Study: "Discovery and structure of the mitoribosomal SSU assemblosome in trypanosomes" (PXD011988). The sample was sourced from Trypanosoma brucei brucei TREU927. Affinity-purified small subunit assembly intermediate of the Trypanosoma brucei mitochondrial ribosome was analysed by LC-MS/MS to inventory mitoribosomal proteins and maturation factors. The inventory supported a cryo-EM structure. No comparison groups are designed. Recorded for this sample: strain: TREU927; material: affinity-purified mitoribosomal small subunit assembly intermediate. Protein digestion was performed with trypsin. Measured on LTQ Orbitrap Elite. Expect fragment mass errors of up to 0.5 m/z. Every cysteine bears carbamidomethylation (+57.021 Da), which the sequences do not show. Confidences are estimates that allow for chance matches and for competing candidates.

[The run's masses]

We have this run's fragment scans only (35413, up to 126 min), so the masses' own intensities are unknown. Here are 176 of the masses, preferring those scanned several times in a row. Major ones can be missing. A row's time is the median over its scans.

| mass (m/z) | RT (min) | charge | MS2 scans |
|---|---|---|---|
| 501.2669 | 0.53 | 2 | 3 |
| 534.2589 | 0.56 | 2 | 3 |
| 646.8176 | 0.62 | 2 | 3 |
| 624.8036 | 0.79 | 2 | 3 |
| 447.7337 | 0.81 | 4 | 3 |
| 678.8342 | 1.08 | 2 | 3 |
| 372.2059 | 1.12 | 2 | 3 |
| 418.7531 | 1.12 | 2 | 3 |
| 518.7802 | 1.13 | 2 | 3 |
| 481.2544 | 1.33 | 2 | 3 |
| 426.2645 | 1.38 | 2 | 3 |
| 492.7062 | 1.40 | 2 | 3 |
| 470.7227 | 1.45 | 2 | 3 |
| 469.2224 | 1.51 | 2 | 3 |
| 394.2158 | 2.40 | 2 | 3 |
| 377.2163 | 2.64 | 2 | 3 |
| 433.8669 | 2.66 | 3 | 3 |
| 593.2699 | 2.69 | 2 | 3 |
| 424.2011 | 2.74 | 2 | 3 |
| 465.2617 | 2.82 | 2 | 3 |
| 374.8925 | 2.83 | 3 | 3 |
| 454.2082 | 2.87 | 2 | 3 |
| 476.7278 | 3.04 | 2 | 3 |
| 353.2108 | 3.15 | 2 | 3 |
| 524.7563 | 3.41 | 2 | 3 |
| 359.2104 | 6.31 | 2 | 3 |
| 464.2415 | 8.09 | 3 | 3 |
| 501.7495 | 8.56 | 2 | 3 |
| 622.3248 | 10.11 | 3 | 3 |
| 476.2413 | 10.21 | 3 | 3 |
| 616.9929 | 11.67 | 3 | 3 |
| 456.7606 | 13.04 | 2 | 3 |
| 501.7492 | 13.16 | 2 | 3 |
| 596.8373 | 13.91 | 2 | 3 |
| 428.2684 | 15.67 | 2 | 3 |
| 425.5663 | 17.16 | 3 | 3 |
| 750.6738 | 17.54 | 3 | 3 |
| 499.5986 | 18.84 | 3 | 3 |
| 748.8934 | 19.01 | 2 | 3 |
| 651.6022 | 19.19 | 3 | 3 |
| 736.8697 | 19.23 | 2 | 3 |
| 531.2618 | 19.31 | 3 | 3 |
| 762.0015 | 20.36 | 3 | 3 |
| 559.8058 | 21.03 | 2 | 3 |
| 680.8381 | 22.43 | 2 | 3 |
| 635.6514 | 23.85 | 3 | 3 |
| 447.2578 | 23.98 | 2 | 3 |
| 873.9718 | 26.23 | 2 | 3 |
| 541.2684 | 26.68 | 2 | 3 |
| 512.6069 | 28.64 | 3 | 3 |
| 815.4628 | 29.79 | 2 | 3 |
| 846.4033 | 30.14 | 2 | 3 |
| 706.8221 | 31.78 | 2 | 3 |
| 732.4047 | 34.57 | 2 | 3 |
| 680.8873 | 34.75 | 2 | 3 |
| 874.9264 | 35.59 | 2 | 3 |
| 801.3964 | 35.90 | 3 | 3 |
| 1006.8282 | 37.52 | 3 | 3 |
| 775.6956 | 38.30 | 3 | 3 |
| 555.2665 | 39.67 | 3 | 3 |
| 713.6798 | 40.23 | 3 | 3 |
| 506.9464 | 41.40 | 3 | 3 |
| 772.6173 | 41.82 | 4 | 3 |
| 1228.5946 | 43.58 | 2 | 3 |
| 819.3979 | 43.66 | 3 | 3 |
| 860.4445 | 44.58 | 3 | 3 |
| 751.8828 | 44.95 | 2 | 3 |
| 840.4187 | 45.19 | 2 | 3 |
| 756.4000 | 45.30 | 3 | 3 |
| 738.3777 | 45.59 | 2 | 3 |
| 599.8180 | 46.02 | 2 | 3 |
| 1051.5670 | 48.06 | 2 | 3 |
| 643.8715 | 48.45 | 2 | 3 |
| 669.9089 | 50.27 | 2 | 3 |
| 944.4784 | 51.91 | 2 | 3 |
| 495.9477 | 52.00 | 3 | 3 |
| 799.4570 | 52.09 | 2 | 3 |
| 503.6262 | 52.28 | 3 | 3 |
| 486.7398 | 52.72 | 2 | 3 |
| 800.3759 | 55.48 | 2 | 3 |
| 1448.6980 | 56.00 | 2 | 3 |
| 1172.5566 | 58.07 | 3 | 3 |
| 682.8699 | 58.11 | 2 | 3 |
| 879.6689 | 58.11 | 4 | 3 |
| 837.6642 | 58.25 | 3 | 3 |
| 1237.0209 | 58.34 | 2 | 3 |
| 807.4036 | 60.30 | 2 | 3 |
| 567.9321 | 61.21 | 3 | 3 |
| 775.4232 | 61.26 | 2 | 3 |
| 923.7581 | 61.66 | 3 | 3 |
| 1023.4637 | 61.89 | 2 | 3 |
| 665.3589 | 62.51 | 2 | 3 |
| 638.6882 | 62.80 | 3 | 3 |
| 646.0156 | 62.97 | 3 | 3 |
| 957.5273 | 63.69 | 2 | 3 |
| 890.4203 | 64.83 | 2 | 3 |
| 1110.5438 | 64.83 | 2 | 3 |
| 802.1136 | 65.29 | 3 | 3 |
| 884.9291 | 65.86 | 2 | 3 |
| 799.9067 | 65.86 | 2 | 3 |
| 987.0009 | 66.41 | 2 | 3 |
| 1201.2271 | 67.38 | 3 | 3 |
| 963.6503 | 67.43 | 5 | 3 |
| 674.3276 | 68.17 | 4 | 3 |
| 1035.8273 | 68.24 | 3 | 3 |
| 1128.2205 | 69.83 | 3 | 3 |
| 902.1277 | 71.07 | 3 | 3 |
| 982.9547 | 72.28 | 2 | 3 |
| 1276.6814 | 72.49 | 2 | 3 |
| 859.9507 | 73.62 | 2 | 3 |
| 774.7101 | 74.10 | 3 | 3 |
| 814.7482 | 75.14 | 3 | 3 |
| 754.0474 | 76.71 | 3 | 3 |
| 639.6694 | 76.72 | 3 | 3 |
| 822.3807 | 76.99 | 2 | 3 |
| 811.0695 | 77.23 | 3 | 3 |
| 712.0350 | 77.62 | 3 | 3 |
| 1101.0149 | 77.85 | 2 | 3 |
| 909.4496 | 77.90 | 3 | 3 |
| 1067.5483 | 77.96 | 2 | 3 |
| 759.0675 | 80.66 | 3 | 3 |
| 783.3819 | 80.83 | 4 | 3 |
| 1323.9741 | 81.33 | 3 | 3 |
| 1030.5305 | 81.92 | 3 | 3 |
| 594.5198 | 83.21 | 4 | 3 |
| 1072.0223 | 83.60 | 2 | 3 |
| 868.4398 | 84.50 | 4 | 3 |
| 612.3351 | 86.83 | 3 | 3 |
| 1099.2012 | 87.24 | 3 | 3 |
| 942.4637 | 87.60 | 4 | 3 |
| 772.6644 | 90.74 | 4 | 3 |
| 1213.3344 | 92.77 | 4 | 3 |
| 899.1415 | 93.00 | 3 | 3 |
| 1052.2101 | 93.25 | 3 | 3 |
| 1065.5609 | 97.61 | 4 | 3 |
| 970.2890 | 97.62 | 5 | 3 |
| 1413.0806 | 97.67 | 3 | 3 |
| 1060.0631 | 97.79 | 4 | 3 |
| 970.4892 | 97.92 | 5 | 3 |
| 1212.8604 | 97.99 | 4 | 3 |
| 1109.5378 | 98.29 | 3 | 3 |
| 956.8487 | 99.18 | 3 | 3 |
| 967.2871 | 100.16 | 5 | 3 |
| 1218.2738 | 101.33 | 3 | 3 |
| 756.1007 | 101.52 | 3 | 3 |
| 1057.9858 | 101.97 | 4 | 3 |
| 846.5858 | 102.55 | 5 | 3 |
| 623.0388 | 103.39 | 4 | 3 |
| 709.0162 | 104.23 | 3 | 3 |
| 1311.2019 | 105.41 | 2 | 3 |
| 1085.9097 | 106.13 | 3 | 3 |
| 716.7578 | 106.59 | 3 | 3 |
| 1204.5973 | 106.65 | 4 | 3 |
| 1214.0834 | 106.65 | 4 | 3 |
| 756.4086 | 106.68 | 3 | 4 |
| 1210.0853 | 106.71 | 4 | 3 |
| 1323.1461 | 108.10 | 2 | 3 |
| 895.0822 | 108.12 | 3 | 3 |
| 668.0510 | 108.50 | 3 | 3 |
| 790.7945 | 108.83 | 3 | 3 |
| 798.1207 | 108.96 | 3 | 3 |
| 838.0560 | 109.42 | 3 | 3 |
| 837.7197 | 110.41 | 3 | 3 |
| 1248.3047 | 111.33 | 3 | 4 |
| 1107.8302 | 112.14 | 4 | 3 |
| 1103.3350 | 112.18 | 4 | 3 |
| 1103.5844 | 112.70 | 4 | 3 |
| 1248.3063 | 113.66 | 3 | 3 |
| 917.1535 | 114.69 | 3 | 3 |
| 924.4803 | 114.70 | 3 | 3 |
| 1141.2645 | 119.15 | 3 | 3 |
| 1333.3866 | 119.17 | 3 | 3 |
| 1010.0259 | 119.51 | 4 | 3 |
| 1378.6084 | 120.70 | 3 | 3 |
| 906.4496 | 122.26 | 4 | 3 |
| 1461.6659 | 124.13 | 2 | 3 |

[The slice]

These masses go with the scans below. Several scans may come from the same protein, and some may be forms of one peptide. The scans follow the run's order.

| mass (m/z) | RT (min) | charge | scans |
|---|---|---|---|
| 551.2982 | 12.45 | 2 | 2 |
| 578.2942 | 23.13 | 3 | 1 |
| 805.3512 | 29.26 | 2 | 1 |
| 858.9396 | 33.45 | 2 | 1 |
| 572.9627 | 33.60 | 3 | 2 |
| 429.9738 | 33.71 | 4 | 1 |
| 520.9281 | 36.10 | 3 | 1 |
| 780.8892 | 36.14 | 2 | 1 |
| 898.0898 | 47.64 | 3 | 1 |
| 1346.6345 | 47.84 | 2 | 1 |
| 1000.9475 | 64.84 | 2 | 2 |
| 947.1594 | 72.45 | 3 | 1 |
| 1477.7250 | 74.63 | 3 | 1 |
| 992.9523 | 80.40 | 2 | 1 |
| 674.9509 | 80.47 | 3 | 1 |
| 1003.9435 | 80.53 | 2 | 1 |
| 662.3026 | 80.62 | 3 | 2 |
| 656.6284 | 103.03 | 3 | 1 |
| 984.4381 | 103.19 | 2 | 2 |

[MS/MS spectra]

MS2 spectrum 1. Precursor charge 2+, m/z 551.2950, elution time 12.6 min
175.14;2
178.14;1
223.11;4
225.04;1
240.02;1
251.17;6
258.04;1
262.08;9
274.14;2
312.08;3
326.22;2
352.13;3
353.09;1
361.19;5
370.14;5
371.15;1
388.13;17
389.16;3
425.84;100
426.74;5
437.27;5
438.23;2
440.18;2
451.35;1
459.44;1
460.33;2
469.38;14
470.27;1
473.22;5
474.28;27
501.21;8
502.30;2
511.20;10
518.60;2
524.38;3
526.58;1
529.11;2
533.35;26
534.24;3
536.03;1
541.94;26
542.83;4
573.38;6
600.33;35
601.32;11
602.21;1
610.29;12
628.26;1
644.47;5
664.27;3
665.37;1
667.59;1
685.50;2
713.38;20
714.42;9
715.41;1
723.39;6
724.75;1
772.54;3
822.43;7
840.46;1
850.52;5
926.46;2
Proposed peptides:
#1 EAEQAVLVDK (prob. 99%)
Source protein: KOW domain-containing protein (Tb03.30P12.320, Q57ZE0)
Interpreted peaks:
* 262.08 = y2
* 312.08 = b3-H2O
* 361.19 = y3
* 440.18 = b4-H2O
* 474.28 = y4
* 501.21 = a5
* 511.20 = b5-H2O
* 529.11 = b5
* 573.38 = y5
* 600.33 = a6
* 610.29 = b6-H2O
* 644.47 = y6
* 713.38 = a7
* 723.39 = b7-H2O
* 772.54 = y7
* 822.43 = b8-H2O

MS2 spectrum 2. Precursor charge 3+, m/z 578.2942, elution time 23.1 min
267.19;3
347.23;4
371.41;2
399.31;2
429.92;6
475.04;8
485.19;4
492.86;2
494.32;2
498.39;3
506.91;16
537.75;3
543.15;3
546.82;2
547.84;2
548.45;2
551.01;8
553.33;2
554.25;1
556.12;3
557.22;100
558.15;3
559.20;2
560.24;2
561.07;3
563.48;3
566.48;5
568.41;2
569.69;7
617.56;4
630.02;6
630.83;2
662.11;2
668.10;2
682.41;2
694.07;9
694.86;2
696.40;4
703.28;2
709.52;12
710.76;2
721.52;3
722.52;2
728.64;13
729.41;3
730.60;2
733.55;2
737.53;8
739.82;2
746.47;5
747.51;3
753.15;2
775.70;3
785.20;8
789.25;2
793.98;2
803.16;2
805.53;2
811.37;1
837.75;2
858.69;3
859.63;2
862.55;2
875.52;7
Proposed peptides:
#1 RLEAM[Oxidation]EEHFVQSLK (prob. 99%)
Source protein: KOW domain-containing protein (Tb03.30P12.320, Q57ZE0)
Interpreted peaks:
* 347.23 = y3
* 494.32 = y8^2
* 506.91 = b8^2
* 630.02 = b10^2
* 694.07 = b11^2
* 721.52 = y6
* 728.64 = b12-H2O^2
* 737.53 = b12^2
* 746.47 = b6
* 747.51 = b6 iso1
* 793.98 = b13^2
* 858.69 = y7
* 859.63 = y7 iso1
* 875.52 = b7

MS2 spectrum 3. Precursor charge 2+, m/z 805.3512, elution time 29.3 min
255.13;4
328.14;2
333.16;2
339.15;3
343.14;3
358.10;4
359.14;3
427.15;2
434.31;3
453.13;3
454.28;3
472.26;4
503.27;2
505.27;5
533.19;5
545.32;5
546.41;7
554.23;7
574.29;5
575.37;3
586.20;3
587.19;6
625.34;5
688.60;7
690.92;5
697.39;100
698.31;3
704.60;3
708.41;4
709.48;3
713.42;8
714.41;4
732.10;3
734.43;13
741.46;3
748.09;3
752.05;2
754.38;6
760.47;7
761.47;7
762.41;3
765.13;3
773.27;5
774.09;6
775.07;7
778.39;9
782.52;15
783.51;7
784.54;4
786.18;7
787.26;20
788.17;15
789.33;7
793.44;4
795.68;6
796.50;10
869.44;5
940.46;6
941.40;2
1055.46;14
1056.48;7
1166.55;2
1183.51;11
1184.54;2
Proposed peptides:
#1 DTPIQDADEATYDR (prob. 99%)
Source protein: KOW domain-containing protein (Tb03.30P12.320, Q57ZE0)
Interpreted peaks:
* 427.15 = b4
* 554.23 = y4
* 625.34 = y5
* 697.39 = y12^2
* 713.42 = a7
* 741.46 = b7
* 754.38 = y6
* 796.50 = prec-H2O^2
* 869.44 = y7
* 940.46 = y8
* 941.40 = y8 iso1
* 1055.46 = y9
* 1056.48 = b10
* 1166.55 = y10-NH3
* 1183.51 = y10
* 1184.54 = y10 iso1

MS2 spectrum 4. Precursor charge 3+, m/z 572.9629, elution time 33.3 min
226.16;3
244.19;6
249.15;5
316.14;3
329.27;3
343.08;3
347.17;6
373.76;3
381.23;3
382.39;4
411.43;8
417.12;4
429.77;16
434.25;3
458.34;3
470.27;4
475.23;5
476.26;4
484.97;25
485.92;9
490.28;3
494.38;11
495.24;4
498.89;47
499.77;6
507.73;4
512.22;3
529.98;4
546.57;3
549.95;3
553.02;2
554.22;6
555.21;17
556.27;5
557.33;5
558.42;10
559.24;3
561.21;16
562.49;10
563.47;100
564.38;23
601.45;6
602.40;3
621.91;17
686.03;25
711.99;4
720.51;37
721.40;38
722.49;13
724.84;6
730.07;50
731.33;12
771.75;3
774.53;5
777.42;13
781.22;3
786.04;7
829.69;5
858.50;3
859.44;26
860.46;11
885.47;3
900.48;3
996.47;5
Compared with scan 2, the neutral mass is about 15.99 Da lighter. Recurring here: that scan's y3, y6, y7 and y8^2. Moved by the same mass, divided by the ion's charge: scan 2's b7 to 859.44, b8^2 to 498.89, b10^2 to 621.91, b11^2 to 686.03, b13^2 to 786.04.
Proposed peptides:
#1 RLEAMEEHFVQSLK (prob. 99%)
Source protein: KOW domain-containing protein (Tb03.30P12.320, Q57ZE0)
Interpreted peaks:
* 329.27 = y3-H2O
* 347.17 = y3
* 381.23 = b3-H2O
* 429.77 = y7^2
* 470.27 = b4
* 475.23 = y4
* 494.38 = y8^2
* 498.89 = b8^2
* 563.47 = b9-H2O^2
* 601.45 = b5
* 602.40 = b5 iso1
* 621.91 = b10^2
* 686.03 = b11^2
* 720.51 = b12-H2O^2
* 721.40 = y6
* 722.49 = y6 iso1
* 786.04 = b13^2
* 858.50 = y7
* 859.44 = b7
* 860.46 = b7 iso1
* 996.47 = b8

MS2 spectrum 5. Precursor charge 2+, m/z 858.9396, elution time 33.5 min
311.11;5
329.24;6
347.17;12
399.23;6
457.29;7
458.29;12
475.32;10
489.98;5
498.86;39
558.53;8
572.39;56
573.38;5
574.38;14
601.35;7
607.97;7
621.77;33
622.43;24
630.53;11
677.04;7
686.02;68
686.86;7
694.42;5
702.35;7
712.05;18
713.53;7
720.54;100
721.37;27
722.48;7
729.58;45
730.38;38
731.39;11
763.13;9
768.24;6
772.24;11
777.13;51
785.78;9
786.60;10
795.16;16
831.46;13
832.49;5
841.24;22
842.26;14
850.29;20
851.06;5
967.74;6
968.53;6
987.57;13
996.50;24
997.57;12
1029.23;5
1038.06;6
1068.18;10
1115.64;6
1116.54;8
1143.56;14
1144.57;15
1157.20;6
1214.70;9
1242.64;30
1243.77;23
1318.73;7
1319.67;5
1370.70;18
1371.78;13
The same neutral mass as scan 4, at another charge and at about the same time. Recurring here: scan 4's b5, b8, b8^2, b10^2, b11^2, y3 and y4.
Proposed peptides:
#1 RLEAMEEHFVQSLK (prob. 99%)
Source protein: KOW domain-containing protein (Tb03.30P12.320, Q57ZE0)
Interpreted peaks:
* 329.24 = y3-H2O
* 347.17 = y3
* 399.23 = b3
* 457.29 = y4-H2O
* 458.29 = y4-NH3
* 475.32 = y4
* 498.86 = b8^2
* 572.39 = b9^2
* 574.38 = y5
* 601.35 = b5
* 621.77 = b10^2
* 686.02 = b11^2
* 702.35 = a6
* 720.54 = b12-H2O^2
* 729.58 = b12^2
* 831.46 = a7
* 850.29 = prec-H2O^2
* 987.57 = y8
* 996.50 = b8
* 997.57 = b8 iso1
* 1115.64 = a9
* 1116.54 = y9
* 1143.56 = b9
* 1242.64 = b10
* 1243.77 = b10 iso1
* 1318.73 = y11
* 1319.67 = y11 iso1
* 1370.70 = b11
* 1371.78 = b11 iso1

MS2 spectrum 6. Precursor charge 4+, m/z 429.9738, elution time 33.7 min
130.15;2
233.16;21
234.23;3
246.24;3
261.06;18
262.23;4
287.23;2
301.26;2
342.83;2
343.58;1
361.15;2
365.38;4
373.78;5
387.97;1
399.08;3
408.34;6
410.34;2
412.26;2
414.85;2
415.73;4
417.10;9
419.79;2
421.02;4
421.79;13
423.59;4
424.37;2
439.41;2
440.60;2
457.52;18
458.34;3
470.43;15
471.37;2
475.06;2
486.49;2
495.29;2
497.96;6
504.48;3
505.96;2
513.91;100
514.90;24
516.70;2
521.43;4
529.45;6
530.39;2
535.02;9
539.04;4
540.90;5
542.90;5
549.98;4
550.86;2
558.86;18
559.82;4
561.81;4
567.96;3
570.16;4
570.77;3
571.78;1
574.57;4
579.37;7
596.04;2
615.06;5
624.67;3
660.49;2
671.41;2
Proposed peptides:
#1 RLEAMEEHFVQSLK (prob. 95%)
Source protein: KOW domain-containing protein (Tb03.30P12.320, Q57ZE0)
Interpreted peaks:
* 457.52 = b11^3 or y4-H2O
* 470.43 = b4
* 471.37 = b4 iso1
* 558.86 = y9^2

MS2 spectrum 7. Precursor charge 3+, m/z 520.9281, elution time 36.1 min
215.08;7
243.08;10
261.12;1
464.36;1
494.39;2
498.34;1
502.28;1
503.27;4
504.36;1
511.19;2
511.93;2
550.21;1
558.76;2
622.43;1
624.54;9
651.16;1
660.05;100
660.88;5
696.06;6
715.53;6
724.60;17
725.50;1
Proposed peptides:
#1 LEAMEEHFVQSLK (prob. 99%)
Source protein: KOW domain-containing protein (Tb03.30P12.320, Q57ZE0)
Interpreted peaks:
* 215.08 = a2
* 243.08 = b2
* 624.54 = y10^2
* 660.05 = y11^2
* 715.53 = y12-H2O^2
* 724.60 = y12^2

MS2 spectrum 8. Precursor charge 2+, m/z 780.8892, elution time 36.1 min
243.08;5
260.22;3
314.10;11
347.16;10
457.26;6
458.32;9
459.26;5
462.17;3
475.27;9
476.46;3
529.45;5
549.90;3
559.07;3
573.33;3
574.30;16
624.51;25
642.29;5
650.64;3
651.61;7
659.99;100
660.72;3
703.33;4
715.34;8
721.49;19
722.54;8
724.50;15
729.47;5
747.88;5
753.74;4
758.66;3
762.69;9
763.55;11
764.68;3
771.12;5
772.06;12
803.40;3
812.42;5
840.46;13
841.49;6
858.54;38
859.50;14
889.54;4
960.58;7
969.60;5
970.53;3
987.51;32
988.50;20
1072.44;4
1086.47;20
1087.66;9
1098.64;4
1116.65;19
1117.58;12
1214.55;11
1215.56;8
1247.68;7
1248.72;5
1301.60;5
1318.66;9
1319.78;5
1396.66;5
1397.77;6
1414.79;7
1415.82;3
Same neutral mass as scan 7, in a different charge state and at about the same time. Shared peaks include that scan's y10^2, y11^2 and y12^2.
Proposed peptides:
#1 LEAMEEHFVQSLK (prob. 99%)
Source protein: KOW domain-containing protein (Tb03.30P12.320, Q57ZE0)
Interpreted peaks:
* 260.22 = y2
* 314.10 = b3
* 347.16 = y3
* 457.26 = y4-H2O
* 458.32 = y4-NH3
* 475.27 = y4
* 476.46 = y4 iso1
* 574.30 = b5 or y5
* 624.51 = y10^2
* 659.99 = y11^2
* 703.33 = b6
* 721.49 = y6
* 722.54 = y6 iso1
* 724.50 = y12^2
* 772.06 = prec-H2O^2
* 812.42 = a7
* 840.46 = b7 or y7-H2O
* 858.54 = y7
* 859.50 = y7 iso1
* 987.51 = y8
* 988.50 = y8 iso1
* 1086.47 = b9
* 1087.66 = b9 iso1
* 1098.64 = y9-H2O
* 1116.65 = y9
* 1117.58 = y9 iso1
* 1214.55 = b10
* 1215.56 = b10 iso1
* 1247.68 = y10
* 1248.72 = y10 iso1
* 1318.66 = y11
* 1319.78 = y11 iso1
* 1396.66 = b12-H2O
* 1397.77 = b12-NH3
* 1414.79 = b12
* 1415.82 = b12 iso1

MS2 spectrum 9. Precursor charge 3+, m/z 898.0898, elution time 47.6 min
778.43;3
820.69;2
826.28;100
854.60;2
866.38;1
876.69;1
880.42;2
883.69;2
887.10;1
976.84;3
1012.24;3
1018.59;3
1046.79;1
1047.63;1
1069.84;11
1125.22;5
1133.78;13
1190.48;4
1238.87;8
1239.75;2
Proposed peptides:
#1 DTPIQDADEATYDREAEQAVLVDK (prob. 90%)
Source protein: KOW domain-containing protein (Tb03.30P12.320, Q57ZE0)
Interpreted peaks:
* 826.28 = y22^3
* 854.60 = y15^2
* 976.84 = y17^2
* 1012.24 = y18^2
* 1069.84 = y19^2
* 1133.78 = y20^2
* 1190.48 = y21^2
* 1238.87 = y22^2

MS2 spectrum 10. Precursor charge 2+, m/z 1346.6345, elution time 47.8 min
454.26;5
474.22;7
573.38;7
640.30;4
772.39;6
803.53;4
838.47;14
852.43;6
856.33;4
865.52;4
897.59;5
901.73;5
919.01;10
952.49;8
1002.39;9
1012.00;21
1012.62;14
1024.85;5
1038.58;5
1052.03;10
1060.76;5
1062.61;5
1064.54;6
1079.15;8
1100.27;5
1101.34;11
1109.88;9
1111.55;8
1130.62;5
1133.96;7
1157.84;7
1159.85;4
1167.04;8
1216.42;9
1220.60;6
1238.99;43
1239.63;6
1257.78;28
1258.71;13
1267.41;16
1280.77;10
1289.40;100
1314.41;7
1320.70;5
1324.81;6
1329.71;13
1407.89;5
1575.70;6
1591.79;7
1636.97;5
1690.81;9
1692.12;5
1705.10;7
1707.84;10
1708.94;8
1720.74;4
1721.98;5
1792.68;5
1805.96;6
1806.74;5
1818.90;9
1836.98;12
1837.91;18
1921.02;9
Against scan 3, this peptide measures about 1082.57 Da heavier. Shifted by that mass, divided by the ion's charge: scan 3's y4 to 1636.97 (y14 here), y5 to 1707.84 (y15 here), y6 to 1836.98 (y16 here), y12^2 to 1238.99 (y22^2 here).
Proposed peptides:
#1 DTPIQDADEATYDREAEQAVLVDK (prob. 99%)
Source protein: KOW domain-containing protein (Tb03.30P12.320, Q57ZE0)
Interpreted peaks:
* 474.22 = y4
* 573.38 = y5
* 772.39 = y7
* 838.47 = b8-H2O
* 856.33 = b8
* 901.73 = y8
* 919.01 = y16^2
* 1012.00 = y18^2
* 1038.58 = b10-H2O
* 1216.42 = b22^2
* 1238.99 = y22^2
* 1239.63 = y11-H2O
* 1257.78 = y11
* 1258.71 = y11 iso1
* 1289.40 = y23^2
* 1320.70 = b12
* 1591.79 = b14
* 1636.97 = y14
* 1690.81 = y15-NH3
* 1707.84 = y15
* 1708.94 = y15 iso1
* 1720.74 = b15
* 1818.90 = y16-H2O
* 1836.98 = y16
* 1921.02 = b17

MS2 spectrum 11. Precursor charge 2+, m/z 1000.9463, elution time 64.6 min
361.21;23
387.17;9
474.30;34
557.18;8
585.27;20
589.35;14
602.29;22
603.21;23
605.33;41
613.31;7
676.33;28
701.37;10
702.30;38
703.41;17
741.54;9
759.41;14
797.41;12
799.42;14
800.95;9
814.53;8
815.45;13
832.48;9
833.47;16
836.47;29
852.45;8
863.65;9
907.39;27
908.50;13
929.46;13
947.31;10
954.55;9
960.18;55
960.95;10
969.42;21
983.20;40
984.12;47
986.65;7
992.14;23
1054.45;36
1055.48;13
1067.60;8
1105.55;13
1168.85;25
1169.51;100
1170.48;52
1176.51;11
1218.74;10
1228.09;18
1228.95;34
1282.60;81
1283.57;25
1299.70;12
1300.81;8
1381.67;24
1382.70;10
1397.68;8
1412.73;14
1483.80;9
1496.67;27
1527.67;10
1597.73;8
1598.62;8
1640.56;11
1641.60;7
Proposed peptides:
#1 QFQTDVIDM[Oxidation]ACAMLGER (prob. 99%)
Source protein: KOW domain-containing protein (Tb03.30P12.320, Q57ZE0)
Interpreted peaks:
* 361.21 = y3
* 387.17 = b3-NH3
* 474.30 = y4
* 585.27 = y10^2
* 602.29 = b5-H2O
* 603.21 = b5-NH3
* 605.33 = y5
* 676.33 = y6
* 701.37 = b6-H2O
* 702.30 = b6-NH3
* 703.41 = b6-NH3 iso1
* 799.42 = y14^2
* 814.53 = b7-H2O
* 815.45 = b7-NH3
* 832.48 = b7
* 836.47 = y7
* 863.65 = y15^2
* 907.39 = y8
* 908.50 = y8 iso1
* 929.46 = b8-H2O
* 992.14 = prec-H2O^2
* 1054.45 = y9
* 1055.48 = y9 iso1
* 1169.51 = y10
* 1170.48 = y10 iso1
* 1282.60 = y11
* 1283.57 = y11 iso1
* 1381.67 = y12
* 1382.70 = y12 iso1
* 1496.67 = y13
* 1527.67 = b13
* 1597.73 = y14
* 1598.62 = y14 iso1

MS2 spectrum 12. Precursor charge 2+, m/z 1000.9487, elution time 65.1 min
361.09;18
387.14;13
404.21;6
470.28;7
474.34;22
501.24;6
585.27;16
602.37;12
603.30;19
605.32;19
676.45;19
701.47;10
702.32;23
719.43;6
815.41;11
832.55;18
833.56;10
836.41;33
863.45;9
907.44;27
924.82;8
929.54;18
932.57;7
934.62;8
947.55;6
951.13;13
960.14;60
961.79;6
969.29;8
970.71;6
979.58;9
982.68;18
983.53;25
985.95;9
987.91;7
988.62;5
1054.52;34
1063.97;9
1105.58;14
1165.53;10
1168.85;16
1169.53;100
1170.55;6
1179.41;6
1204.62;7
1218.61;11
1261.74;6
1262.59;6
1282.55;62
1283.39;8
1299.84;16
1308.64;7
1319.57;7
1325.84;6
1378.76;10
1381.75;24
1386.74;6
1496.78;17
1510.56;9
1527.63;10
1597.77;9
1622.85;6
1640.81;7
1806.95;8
The same precursor as scan 11. The peaks in common include scan 11's y9, y10, y10^2, y11, y12, y13, y14 and y15^2.
Proposed peptides:
#1 QFQTDVIDM[Oxidation]ACAMLGER (prob. 99%)
Source protein: KOW domain-containing protein (Tb03.30P12.320, Q57ZE0)
Interpreted peaks:
* 361.09 = y3
* 387.14 = b3-NH3
* 404.21 = b3
* 474.34 = y4
* 585.27 = y10^2
* 602.37 = b5-H2O
* 603.30 = b5-NH3
* 605.32 = y5
* 676.45 = y6
* 701.47 = b6-H2O
* 702.32 = b6-NH3
* 719.43 = b6
* 815.41 = b7-NH3
* 832.55 = b7
* 833.56 = b7 iso1
* 836.41 = y7
* 863.45 = y15^2
* 907.44 = y8
* 929.54 = b8-H2O
* 947.55 = b8
* 1054.52 = y9
* 1165.53 = b10
* 1169.53 = y10
* 1170.55 = y10 iso1
* 1282.55 = y11
* 1283.39 = y11 iso1
* 1308.64 = b11-NH3
* 1381.75 = y12
* 1496.78 = y13
* 1510.56 = b13-NH3
* 1527.63 = b13
* 1597.77 = y14
* 1622.85 = b14-H2O
* 1640.81 = b14

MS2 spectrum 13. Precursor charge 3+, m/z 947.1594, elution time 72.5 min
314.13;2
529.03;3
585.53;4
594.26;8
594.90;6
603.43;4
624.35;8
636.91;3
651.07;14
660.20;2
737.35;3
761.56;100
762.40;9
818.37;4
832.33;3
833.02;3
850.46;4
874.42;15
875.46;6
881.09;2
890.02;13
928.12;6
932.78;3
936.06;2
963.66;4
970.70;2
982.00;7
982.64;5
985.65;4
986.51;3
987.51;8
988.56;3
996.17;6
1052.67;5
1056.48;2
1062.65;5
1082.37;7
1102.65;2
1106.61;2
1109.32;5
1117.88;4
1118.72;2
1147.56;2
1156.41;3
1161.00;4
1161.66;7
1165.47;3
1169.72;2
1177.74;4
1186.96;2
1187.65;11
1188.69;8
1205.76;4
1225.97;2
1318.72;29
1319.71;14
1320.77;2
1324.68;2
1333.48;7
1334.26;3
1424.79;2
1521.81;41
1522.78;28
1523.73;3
Proposed peptides:
#1 RMSLESGILMSIPPVNDELEVGDPLK (prob. 90%)
Source protein: KOW domain-containing protein (Tb03.30P12.320, Q57ZE0)
Interpreted peaks:
* 603.43 = b11^2
* 651.07 = b12-H2O^2
* 761.56 = y14^2
* 874.42 = b8
* 875.46 = b8 iso1
* 985.65 = b18^2
* 987.51 = b9
* 988.56 = b9 iso1
* 1106.61 = b20^2
* 1187.65 = b11-H2O
* 1205.76 = b11
* 1318.72 = b12
* 1319.71 = b12 iso1
* 1424.79 = y13
* 1521.81 = y14
* 1522.78 = y14 iso1

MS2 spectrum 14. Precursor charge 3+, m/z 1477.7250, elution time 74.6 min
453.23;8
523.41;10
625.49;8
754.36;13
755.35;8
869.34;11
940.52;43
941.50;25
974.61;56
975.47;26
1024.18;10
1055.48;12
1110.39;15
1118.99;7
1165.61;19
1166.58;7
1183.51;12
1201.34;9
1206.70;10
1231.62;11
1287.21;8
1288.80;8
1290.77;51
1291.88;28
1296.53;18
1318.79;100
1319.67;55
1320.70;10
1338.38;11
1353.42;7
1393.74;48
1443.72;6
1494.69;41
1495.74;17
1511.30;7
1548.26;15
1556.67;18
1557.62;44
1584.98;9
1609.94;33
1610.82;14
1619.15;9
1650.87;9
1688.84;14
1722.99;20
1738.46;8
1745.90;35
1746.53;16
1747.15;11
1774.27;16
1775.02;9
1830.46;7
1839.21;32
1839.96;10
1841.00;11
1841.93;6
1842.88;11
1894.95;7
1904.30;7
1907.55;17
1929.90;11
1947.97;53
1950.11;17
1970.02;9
Proposed peptides:
#1 RMSLESGILMSIPPVNDELEVGDPLKDTPIQDADEATYDR as its M+1 isotope (prob. 80%)
#2 RMSLESGILMSIPPVN[Deamidated]DELEVGDPLKDTPIQDADEATYDR (prob. 20%)
Source protein: KOW domain-containing protein (Tb03.30P12.320, Q57ZE0)
Interpreted peaks under the best match:
* 453.23 = y3
* 625.49 = y5
* 754.36 = y6
* 755.35 = y6 iso1
* 869.34 = y7 or y15^2
* 940.52 = y8
* 941.50 = y8 iso1
* 974.61 = y17^2
* 1055.48 = y9
* 1110.39 = y20^2
* 1165.61 = y10-H2O or y21-H2O^2
* 1183.51 = y10
* 1290.77 = b24^2
* 1296.53 = y11
* 1318.79 = b12
* 1319.67 = b12 iso1
* 1338.38 = b25-H2O^2
* 1353.42 = y24^2
* 1393.74 = y12
* 1494.69 = y13
* 1495.74 = y13 iso1
* 1556.67 = y28^2
* 1609.94 = y14
* 1610.82 = y14 iso1
* 1688.84 = b31^2
* 1745.90 = b32^2
* 1839.21 = b34^2
* 1907.55 = y35^2
* 1947.97 = y17
* 1970.02 = b18

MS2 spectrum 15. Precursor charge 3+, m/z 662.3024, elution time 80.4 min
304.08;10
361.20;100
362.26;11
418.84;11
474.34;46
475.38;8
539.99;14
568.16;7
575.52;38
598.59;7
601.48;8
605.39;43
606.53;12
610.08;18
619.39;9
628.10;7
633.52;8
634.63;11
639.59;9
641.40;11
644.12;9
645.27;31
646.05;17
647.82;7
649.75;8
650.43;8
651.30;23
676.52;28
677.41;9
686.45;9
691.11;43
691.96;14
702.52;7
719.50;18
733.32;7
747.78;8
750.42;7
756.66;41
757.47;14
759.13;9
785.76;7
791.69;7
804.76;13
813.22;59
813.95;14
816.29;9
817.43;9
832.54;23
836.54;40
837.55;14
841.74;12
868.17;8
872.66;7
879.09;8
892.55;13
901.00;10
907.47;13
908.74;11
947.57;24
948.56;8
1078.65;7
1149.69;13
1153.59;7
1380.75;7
Relative to scan 11, the neutral mass is about 15.99 Da lighter. Recurring here: that scan's b7, y3, y4, y5, y6, y7 and y8. Shifted by that mass, divided by the ion's charge: scan 11's y10 to 1153.59, y14^2 to 791.69.
Proposed peptides:
#1 QFQTDVIDMACAMLGER (prob. 99%)
Source protein: KOW domain-containing protein (Tb03.30P12.320, Q57ZE0)
Interpreted peaks:
* 304.08 = y2
* 361.20 = y3
* 362.26 = y3 iso1
* 418.84 = y7^2
* 474.34 = y4
* 475.38 = y4 iso1
* 539.99 = b9^2
* 575.52 = b10^2
* 605.39 = y5
* 606.53 = y5 iso1
* 676.52 = y6
* 677.41 = y6 iso1
* 691.11 = b12^2
* 702.52 = b6-NH3
* 719.50 = b6
* 756.66 = b13^2
* 791.69 = y14^2
* 813.22 = b14^2
* 832.54 = b7
* 836.54 = y7
* 837.55 = y7 iso1
* 841.74 = b15^2
* 907.47 = y8
* 947.57 = b8
* 948.56 = b8 iso1
* 1078.65 = b9
* 1149.69 = b10
* 1153.59 = y10
* 1380.75 = b12

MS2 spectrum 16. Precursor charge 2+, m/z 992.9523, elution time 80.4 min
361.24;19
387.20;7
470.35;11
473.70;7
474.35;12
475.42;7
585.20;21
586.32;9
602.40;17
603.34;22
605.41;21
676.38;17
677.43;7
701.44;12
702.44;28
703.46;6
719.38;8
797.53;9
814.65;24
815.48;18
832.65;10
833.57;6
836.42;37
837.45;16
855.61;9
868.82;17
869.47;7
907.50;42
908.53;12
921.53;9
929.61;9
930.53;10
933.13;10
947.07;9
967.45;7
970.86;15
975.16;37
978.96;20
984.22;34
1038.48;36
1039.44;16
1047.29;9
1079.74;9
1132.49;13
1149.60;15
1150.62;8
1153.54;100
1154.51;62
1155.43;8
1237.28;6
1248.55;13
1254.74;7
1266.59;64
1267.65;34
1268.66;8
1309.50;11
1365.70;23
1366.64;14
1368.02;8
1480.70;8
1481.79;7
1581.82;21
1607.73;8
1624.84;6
Same neutral mass as scan 15, in a different charge state and at about the same time. The peaks in common include that scan's b10, y3, y4, y5, y6, y7, y8 and y10.
Proposed peptides:
#1 QFQTDVIDMACAMLGER (prob. 99%)
Source protein: KOW domain-containing protein (Tb03.30P12.320, Q57ZE0)
Interpreted peaks:
* 361.24 = y3
* 387.20 = b3-NH3
* 474.35 = y4
* 602.40 = b5-H2O
* 603.34 = b5-NH3
* 605.41 = y5
* 676.38 = y6
* 677.43 = y6 iso1
* 701.44 = b6-H2O
* 702.44 = b6-NH3
* 703.46 = b6-NH3 iso1
* 719.38 = b6
* 836.42 = y7
* 837.45 = y7 iso1
* 855.61 = y15^2
* 907.50 = y8
* 908.53 = y8 iso1
* 930.53 = b8-NH3
* 984.22 = prec-H2O^2
* 1038.48 = y9
* 1039.44 = y9 iso1
* 1132.49 = b10-NH3
* 1149.60 = b10
* 1150.62 = b10 iso1
* 1153.54 = y10
* 1154.51 = y10 iso1
* 1248.55 = y11-H2O
* 1266.59 = y11
* 1267.65 = y11 iso1
* 1309.50 = b11
* 1365.70 = y12
* 1366.64 = y12 iso1
* 1480.70 = y13
* 1481.79 = y13 iso1
* 1581.82 = y14
* 1607.73 = b14-NH3
* 1624.84 = b14

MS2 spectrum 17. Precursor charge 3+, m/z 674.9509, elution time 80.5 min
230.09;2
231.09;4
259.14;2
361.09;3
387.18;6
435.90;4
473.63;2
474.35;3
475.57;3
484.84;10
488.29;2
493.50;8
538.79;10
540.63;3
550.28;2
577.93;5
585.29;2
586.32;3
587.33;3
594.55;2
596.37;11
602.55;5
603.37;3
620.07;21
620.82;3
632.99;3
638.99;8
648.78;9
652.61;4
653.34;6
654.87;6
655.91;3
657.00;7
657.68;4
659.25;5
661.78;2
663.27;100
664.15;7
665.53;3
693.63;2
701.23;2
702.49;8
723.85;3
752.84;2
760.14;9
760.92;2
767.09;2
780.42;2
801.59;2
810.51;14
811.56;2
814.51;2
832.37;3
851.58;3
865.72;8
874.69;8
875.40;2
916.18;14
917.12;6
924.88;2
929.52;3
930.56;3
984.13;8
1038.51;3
Relative to scan 16, the neutral mass is about 37.94 Da heavier. Recurring here: scan 16's y3, y4 and y9.
Proposed peptides:
#1 QFQTDVIDMACAMLGER with a calcium ion in place of two protons (+37.947 Da); the site is not settled (prob. 90%)
Source protein: KOW domain-containing protein (Tb03.30P12.320, Q57ZE0)
Interpreted peaks:
* 259.14 = b2-NH3
* 361.09 = y3
* 387.18 = b3-NH3
* 474.35 = y4
* 596.37 = y10^2
* 620.07 = b5
* 760.14 = y13^2
* 810.51 = y14^2
* 832.37 = b7
* 916.18 = b16-H2O^2
* 1038.51 = y9

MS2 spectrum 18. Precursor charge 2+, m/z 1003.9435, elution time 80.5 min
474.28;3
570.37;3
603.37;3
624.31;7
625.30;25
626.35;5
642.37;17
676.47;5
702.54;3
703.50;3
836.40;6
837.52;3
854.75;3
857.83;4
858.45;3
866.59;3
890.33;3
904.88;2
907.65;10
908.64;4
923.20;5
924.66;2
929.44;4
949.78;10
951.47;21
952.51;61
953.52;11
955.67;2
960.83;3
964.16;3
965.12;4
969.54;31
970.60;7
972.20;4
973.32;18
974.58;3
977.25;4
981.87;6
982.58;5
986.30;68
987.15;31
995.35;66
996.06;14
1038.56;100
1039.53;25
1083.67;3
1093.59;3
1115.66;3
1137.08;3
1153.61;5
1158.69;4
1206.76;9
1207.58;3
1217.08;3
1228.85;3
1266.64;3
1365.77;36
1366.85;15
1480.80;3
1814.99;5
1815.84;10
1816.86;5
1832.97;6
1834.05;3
Against scan 16, this peptide measures about 21.98 Da heavier. Shared peaks include that scan's y4, y6, y8, y9, y11 and y12. Shifted by that mass, divided by the ion's charge: scan 16's y15^2 to 866.59.
Proposed peptides:
#1 QFQTDVIDMACAMLGER with a sodium ion in place of a proton (+21.982 Da); the site is not settled (prob. 90%)
Source protein: KOW domain-containing protein (Tb03.30P12.320, Q57ZE0)
Interpreted peaks:
* 474.28 = y4
* 624.31 = b5-H2O
* 625.30 = b5-NH3
* 626.35 = b5-NH3 iso1
* 642.37 = b5
* 676.47 = y6
* 866.59 = y15^2
* 907.65 = y8
* 908.64 = y8 iso1
* 951.47 = b8-H2O
* 952.51 = b8-NH3
* 953.52 = b8-NH3 iso1
* 969.54 = b8
* 970.60 = b8 iso1
* 995.35 = prec-H2O^2
* 1038.56 = y9
* 1039.53 = y9 iso1
* 1083.67 = b9-NH3
* 1266.64 = y11
* 1365.77 = y12
* 1366.85 = y12 iso1
* 1814.99 = b16-H2O
* 1815.84 = b16-NH3
* 1816.86 = b16-NH3 iso1
* 1832.97 = b16
* 1834.05 = b16 iso1

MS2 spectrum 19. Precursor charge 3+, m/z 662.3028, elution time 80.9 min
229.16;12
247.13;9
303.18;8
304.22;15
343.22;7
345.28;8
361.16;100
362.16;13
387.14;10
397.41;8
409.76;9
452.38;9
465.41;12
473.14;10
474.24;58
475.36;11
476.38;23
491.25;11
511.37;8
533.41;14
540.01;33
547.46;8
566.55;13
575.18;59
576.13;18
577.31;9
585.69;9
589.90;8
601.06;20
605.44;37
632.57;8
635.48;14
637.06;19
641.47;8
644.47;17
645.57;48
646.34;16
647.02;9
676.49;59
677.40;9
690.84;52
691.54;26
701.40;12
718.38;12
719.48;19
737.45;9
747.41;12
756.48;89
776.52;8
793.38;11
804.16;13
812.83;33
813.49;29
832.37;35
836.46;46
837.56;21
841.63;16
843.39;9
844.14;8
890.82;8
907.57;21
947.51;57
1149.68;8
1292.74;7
Same precursor as scan 15. Recurring here: that scan's b15^2, y2, y3, y4, y5, y6, y7 and y8.
Proposed peptides:
#1 QFQTDVIDMACAMLGER (prob. 99%)
Source protein: KOW domain-containing protein (Tb03.30P12.320, Q57ZE0)
Interpreted peaks:
* 303.18 = y5^2
* 304.22 = y2
* 343.22 = y3-H2O
* 361.16 = y3
* 362.16 = y3 iso1
* 387.14 = b3-NH3
* 465.41 = b8-H2O^2
* 474.24 = y4
* 475.36 = y4 iso1
* 540.01 = b9^2
* 566.55 = b10-H2O^2
* 575.18 = b10^2
* 605.44 = y5
* 676.49 = y6
* 677.40 = y6 iso1
* 690.84 = b12^2
* 701.40 = b6-H2O
* 719.48 = b6
* 747.41 = b13-H2O^2
* 756.48 = b13^2
* 804.16 = b14-H2O^2
* 812.83 = b14^2
* 832.37 = b7
* 836.46 = y7
* 837.56 = y7 iso1
* 841.63 = b15^2
* 907.57 = y8
* 947.51 = b8
* 1149.68 = b10
* 1292.74 = b11-NH3

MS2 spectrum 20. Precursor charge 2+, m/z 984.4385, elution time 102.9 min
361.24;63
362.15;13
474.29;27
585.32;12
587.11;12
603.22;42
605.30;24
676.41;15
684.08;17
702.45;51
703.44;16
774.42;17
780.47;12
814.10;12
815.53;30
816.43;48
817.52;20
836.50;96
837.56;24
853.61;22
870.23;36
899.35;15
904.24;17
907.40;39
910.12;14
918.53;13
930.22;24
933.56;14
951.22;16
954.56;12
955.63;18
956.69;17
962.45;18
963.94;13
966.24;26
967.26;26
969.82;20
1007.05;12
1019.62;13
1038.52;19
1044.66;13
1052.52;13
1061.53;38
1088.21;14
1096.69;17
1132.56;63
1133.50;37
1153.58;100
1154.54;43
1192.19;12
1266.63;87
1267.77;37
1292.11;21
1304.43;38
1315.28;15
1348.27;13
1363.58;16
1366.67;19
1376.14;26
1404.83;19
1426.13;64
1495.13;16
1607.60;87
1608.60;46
Relative to scan 15, this peptide measures about 17.02 Da lighter. The peaks in common include that scan's y3, y4, y5, y6, y7, y8 and y10. Shifted by that mass: scan 15's b6 to 702.45, b7 to 815.53, b9 to 1061.53, b10 to 1132.56, b12 to 1363.58.
Proposed peptides:
#1 [Gln->pyro-Glu]-QFQTDVIDMACAMLGER (prob. 99%)
Source protein: KOW domain-containing protein (Tb03.30P12.320, Q57ZE0)
Interpreted peaks:
* 361.24 = y3
* 362.15 = y3 iso1
* 474.29 = y4
* 585.32 = b5-H2O
* 603.22 = b5
* 605.30 = y5
* 676.41 = y6
* 702.45 = b6
* 703.44 = b6 iso1
* 815.53 = b7
* 836.50 = y7
* 837.56 = y7 iso1
* 907.40 = y8
* 1038.52 = y9
* 1061.53 = b9
* 1132.56 = b10
* 1133.50 = b10 iso1
* 1153.58 = y10
* 1154.54 = y10 iso1
* 1266.63 = y11
* 1267.77 = y11 iso1
* 1363.58 = b12
* 1607.60 = b14
* 1608.60 = b14 iso1

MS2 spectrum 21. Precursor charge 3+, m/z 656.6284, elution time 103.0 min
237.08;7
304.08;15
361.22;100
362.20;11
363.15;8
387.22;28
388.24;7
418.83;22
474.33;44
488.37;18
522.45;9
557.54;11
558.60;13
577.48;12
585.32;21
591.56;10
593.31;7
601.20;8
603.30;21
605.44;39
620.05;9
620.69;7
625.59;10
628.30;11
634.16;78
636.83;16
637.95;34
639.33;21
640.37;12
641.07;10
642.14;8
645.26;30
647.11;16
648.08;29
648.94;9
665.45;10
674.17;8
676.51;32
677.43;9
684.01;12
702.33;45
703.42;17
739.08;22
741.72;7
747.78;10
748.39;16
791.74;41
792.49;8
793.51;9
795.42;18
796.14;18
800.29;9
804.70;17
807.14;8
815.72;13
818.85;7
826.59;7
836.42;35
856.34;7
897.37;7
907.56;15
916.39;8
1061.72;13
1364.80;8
Same neutral mass as scan 20, in a different charge state and at about the same time. Recurring here: that scan's b5, b6, y3, y4, y5, y6, y7 and y8.
Proposed peptides:
#1 [Gln->pyro-Glu]-QFQTDVIDMACAMLGER (prob. 99%)
Source protein: KOW domain-containing protein (Tb03.30P12.320, Q57ZE0)
Interpreted peaks:
* 304.08 = y2
* 361.22 = y3
* 362.20 = y3 iso1
* 387.22 = b3
* 388.24 = b3 iso1
* 418.83 = y7^2
* 474.33 = y4
* 488.37 = b4
* 522.45 = b9-H2O^2
* 577.48 = y10^2
* 585.32 = b5-H2O
* 603.30 = b5
* 605.44 = y5
* 634.16 = y11^2
* 637.95 = b11-H2O^2
* 647.11 = b11^2
* 676.51 = y6
* 677.43 = y6 iso1
* 702.33 = b6
* 703.42 = b6 iso1
* 739.08 = b13-H2O^2
* 747.78 = b13^2
* 791.74 = y14^2
* 795.42 = b14-H2O^2
* 804.70 = b14^2
* 836.42 = y7
* 897.37 = b16^2
* 907.56 = y8

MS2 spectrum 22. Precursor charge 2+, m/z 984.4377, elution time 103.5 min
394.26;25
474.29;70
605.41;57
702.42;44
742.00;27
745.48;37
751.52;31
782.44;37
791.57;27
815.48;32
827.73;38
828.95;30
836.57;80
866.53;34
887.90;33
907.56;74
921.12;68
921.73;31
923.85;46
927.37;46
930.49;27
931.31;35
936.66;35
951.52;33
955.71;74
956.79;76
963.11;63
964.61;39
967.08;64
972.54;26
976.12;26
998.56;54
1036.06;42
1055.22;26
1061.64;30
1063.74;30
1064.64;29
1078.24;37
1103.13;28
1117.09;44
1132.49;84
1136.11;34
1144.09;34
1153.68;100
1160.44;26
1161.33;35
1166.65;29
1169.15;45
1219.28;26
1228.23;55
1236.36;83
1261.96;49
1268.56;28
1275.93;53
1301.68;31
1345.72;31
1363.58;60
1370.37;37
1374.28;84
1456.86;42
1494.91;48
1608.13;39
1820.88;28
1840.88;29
The same precursor as scan 20. The peaks in common include that scan's b9, b10, b12, y4, y5, y7, y8 and y10.
Proposed peptides:
#1 [Gln->pyro-Glu]-QFQTDVIDMACAMLGER (prob. 99%)
Source protein: KOW domain-containing protein (Tb03.30P12.320, Q57ZE0)
Interpreted peaks:
* 474.29 = y4
* 605.41 = y5
* 702.42 = b6
* 791.57 = y14^2
* 815.48 = b7
* 836.57 = y7
* 907.56 = y8
* 930.49 = b8
* 1061.64 = b9
* 1132.49 = b10
* 1153.68 = y10
* 1363.58 = b12

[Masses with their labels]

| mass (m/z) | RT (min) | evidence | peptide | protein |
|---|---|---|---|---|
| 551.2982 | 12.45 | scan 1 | EAEQAVLVDK | Tb03.30P12.320 |
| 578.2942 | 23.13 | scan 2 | RLEAM[Oxidation]EEHFVQSLK | Tb03.30P12.320 |
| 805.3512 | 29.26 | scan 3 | DTPIQDADEATYDR | Tb03.30P12.320 |
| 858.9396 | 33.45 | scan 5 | RLEAMEEHFVQSLK | Tb03.30P12.320 |
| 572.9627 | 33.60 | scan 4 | RLEAMEEHFVQSLK | Tb03.30P12.320 |
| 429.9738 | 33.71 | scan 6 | RLEAMEEHFVQSLK | Tb03.30P12.320 |
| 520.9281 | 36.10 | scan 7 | LEAMEEHFVQSLK | Tb03.30P12.320 |
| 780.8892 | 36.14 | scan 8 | LEAMEEHFVQSLK | Tb03.30P12.320 |
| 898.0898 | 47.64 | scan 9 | DTPIQDADEATYDREAEQAVLVDK | Tb03.30P12.320 |
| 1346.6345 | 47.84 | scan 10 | DTPIQDADEATYDREAEQAVLVDK | Tb03.30P12.320 |
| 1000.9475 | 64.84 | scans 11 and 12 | QFQTDVIDM[Oxidation]ACAMLGER | Tb03.30P12.320 |
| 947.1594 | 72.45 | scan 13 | RMSLESGILMSIPPVNDELEVGDPLK | Tb03.30P12.320 |
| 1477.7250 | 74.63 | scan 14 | RMSLESGILMSIPPVNDELEVGDPLKDTPIQDADEATYDR as its M+1 isotope (uncertain) | Tb03.30P12.320 |
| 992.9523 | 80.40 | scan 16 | QFQTDVIDMACAMLGER | Tb03.30P12.320 |
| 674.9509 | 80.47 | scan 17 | QFQTDVIDMACAMLGER plus a calcium ion in place of two protons (+37.947 Da), site not determined | Tb03.30P12.320 |
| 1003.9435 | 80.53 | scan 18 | QFQTDVIDMACAMLGER + a sodium ion in place of a proton (+21.982 Da) (site open) | Tb03.30P12.320 |
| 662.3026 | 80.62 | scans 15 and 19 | QFQTDVIDMACAMLGER | Tb03.30P12.320 |
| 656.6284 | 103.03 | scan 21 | [Gln->pyro-Glu]-QFQTDVIDMACAMLGER | Tb03.30P12.320 |
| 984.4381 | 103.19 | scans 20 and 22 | [Gln->pyro-Glu]-QFQTDVIDMACAMLGER | Tb03.30P12.320 |

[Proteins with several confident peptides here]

- Scans 1, 2, 3, 4, 5, 6, 7, 8, 9, 10, 11, 12, 13, 14, 15, 16, 17, 18, 19, 20, 21 and 22: 8 peptides of KOW domain-containing protein (Tb03.30P12.320, Q57ZE0). These scans cover residues 239-302 and 321-337 of its 412 residues.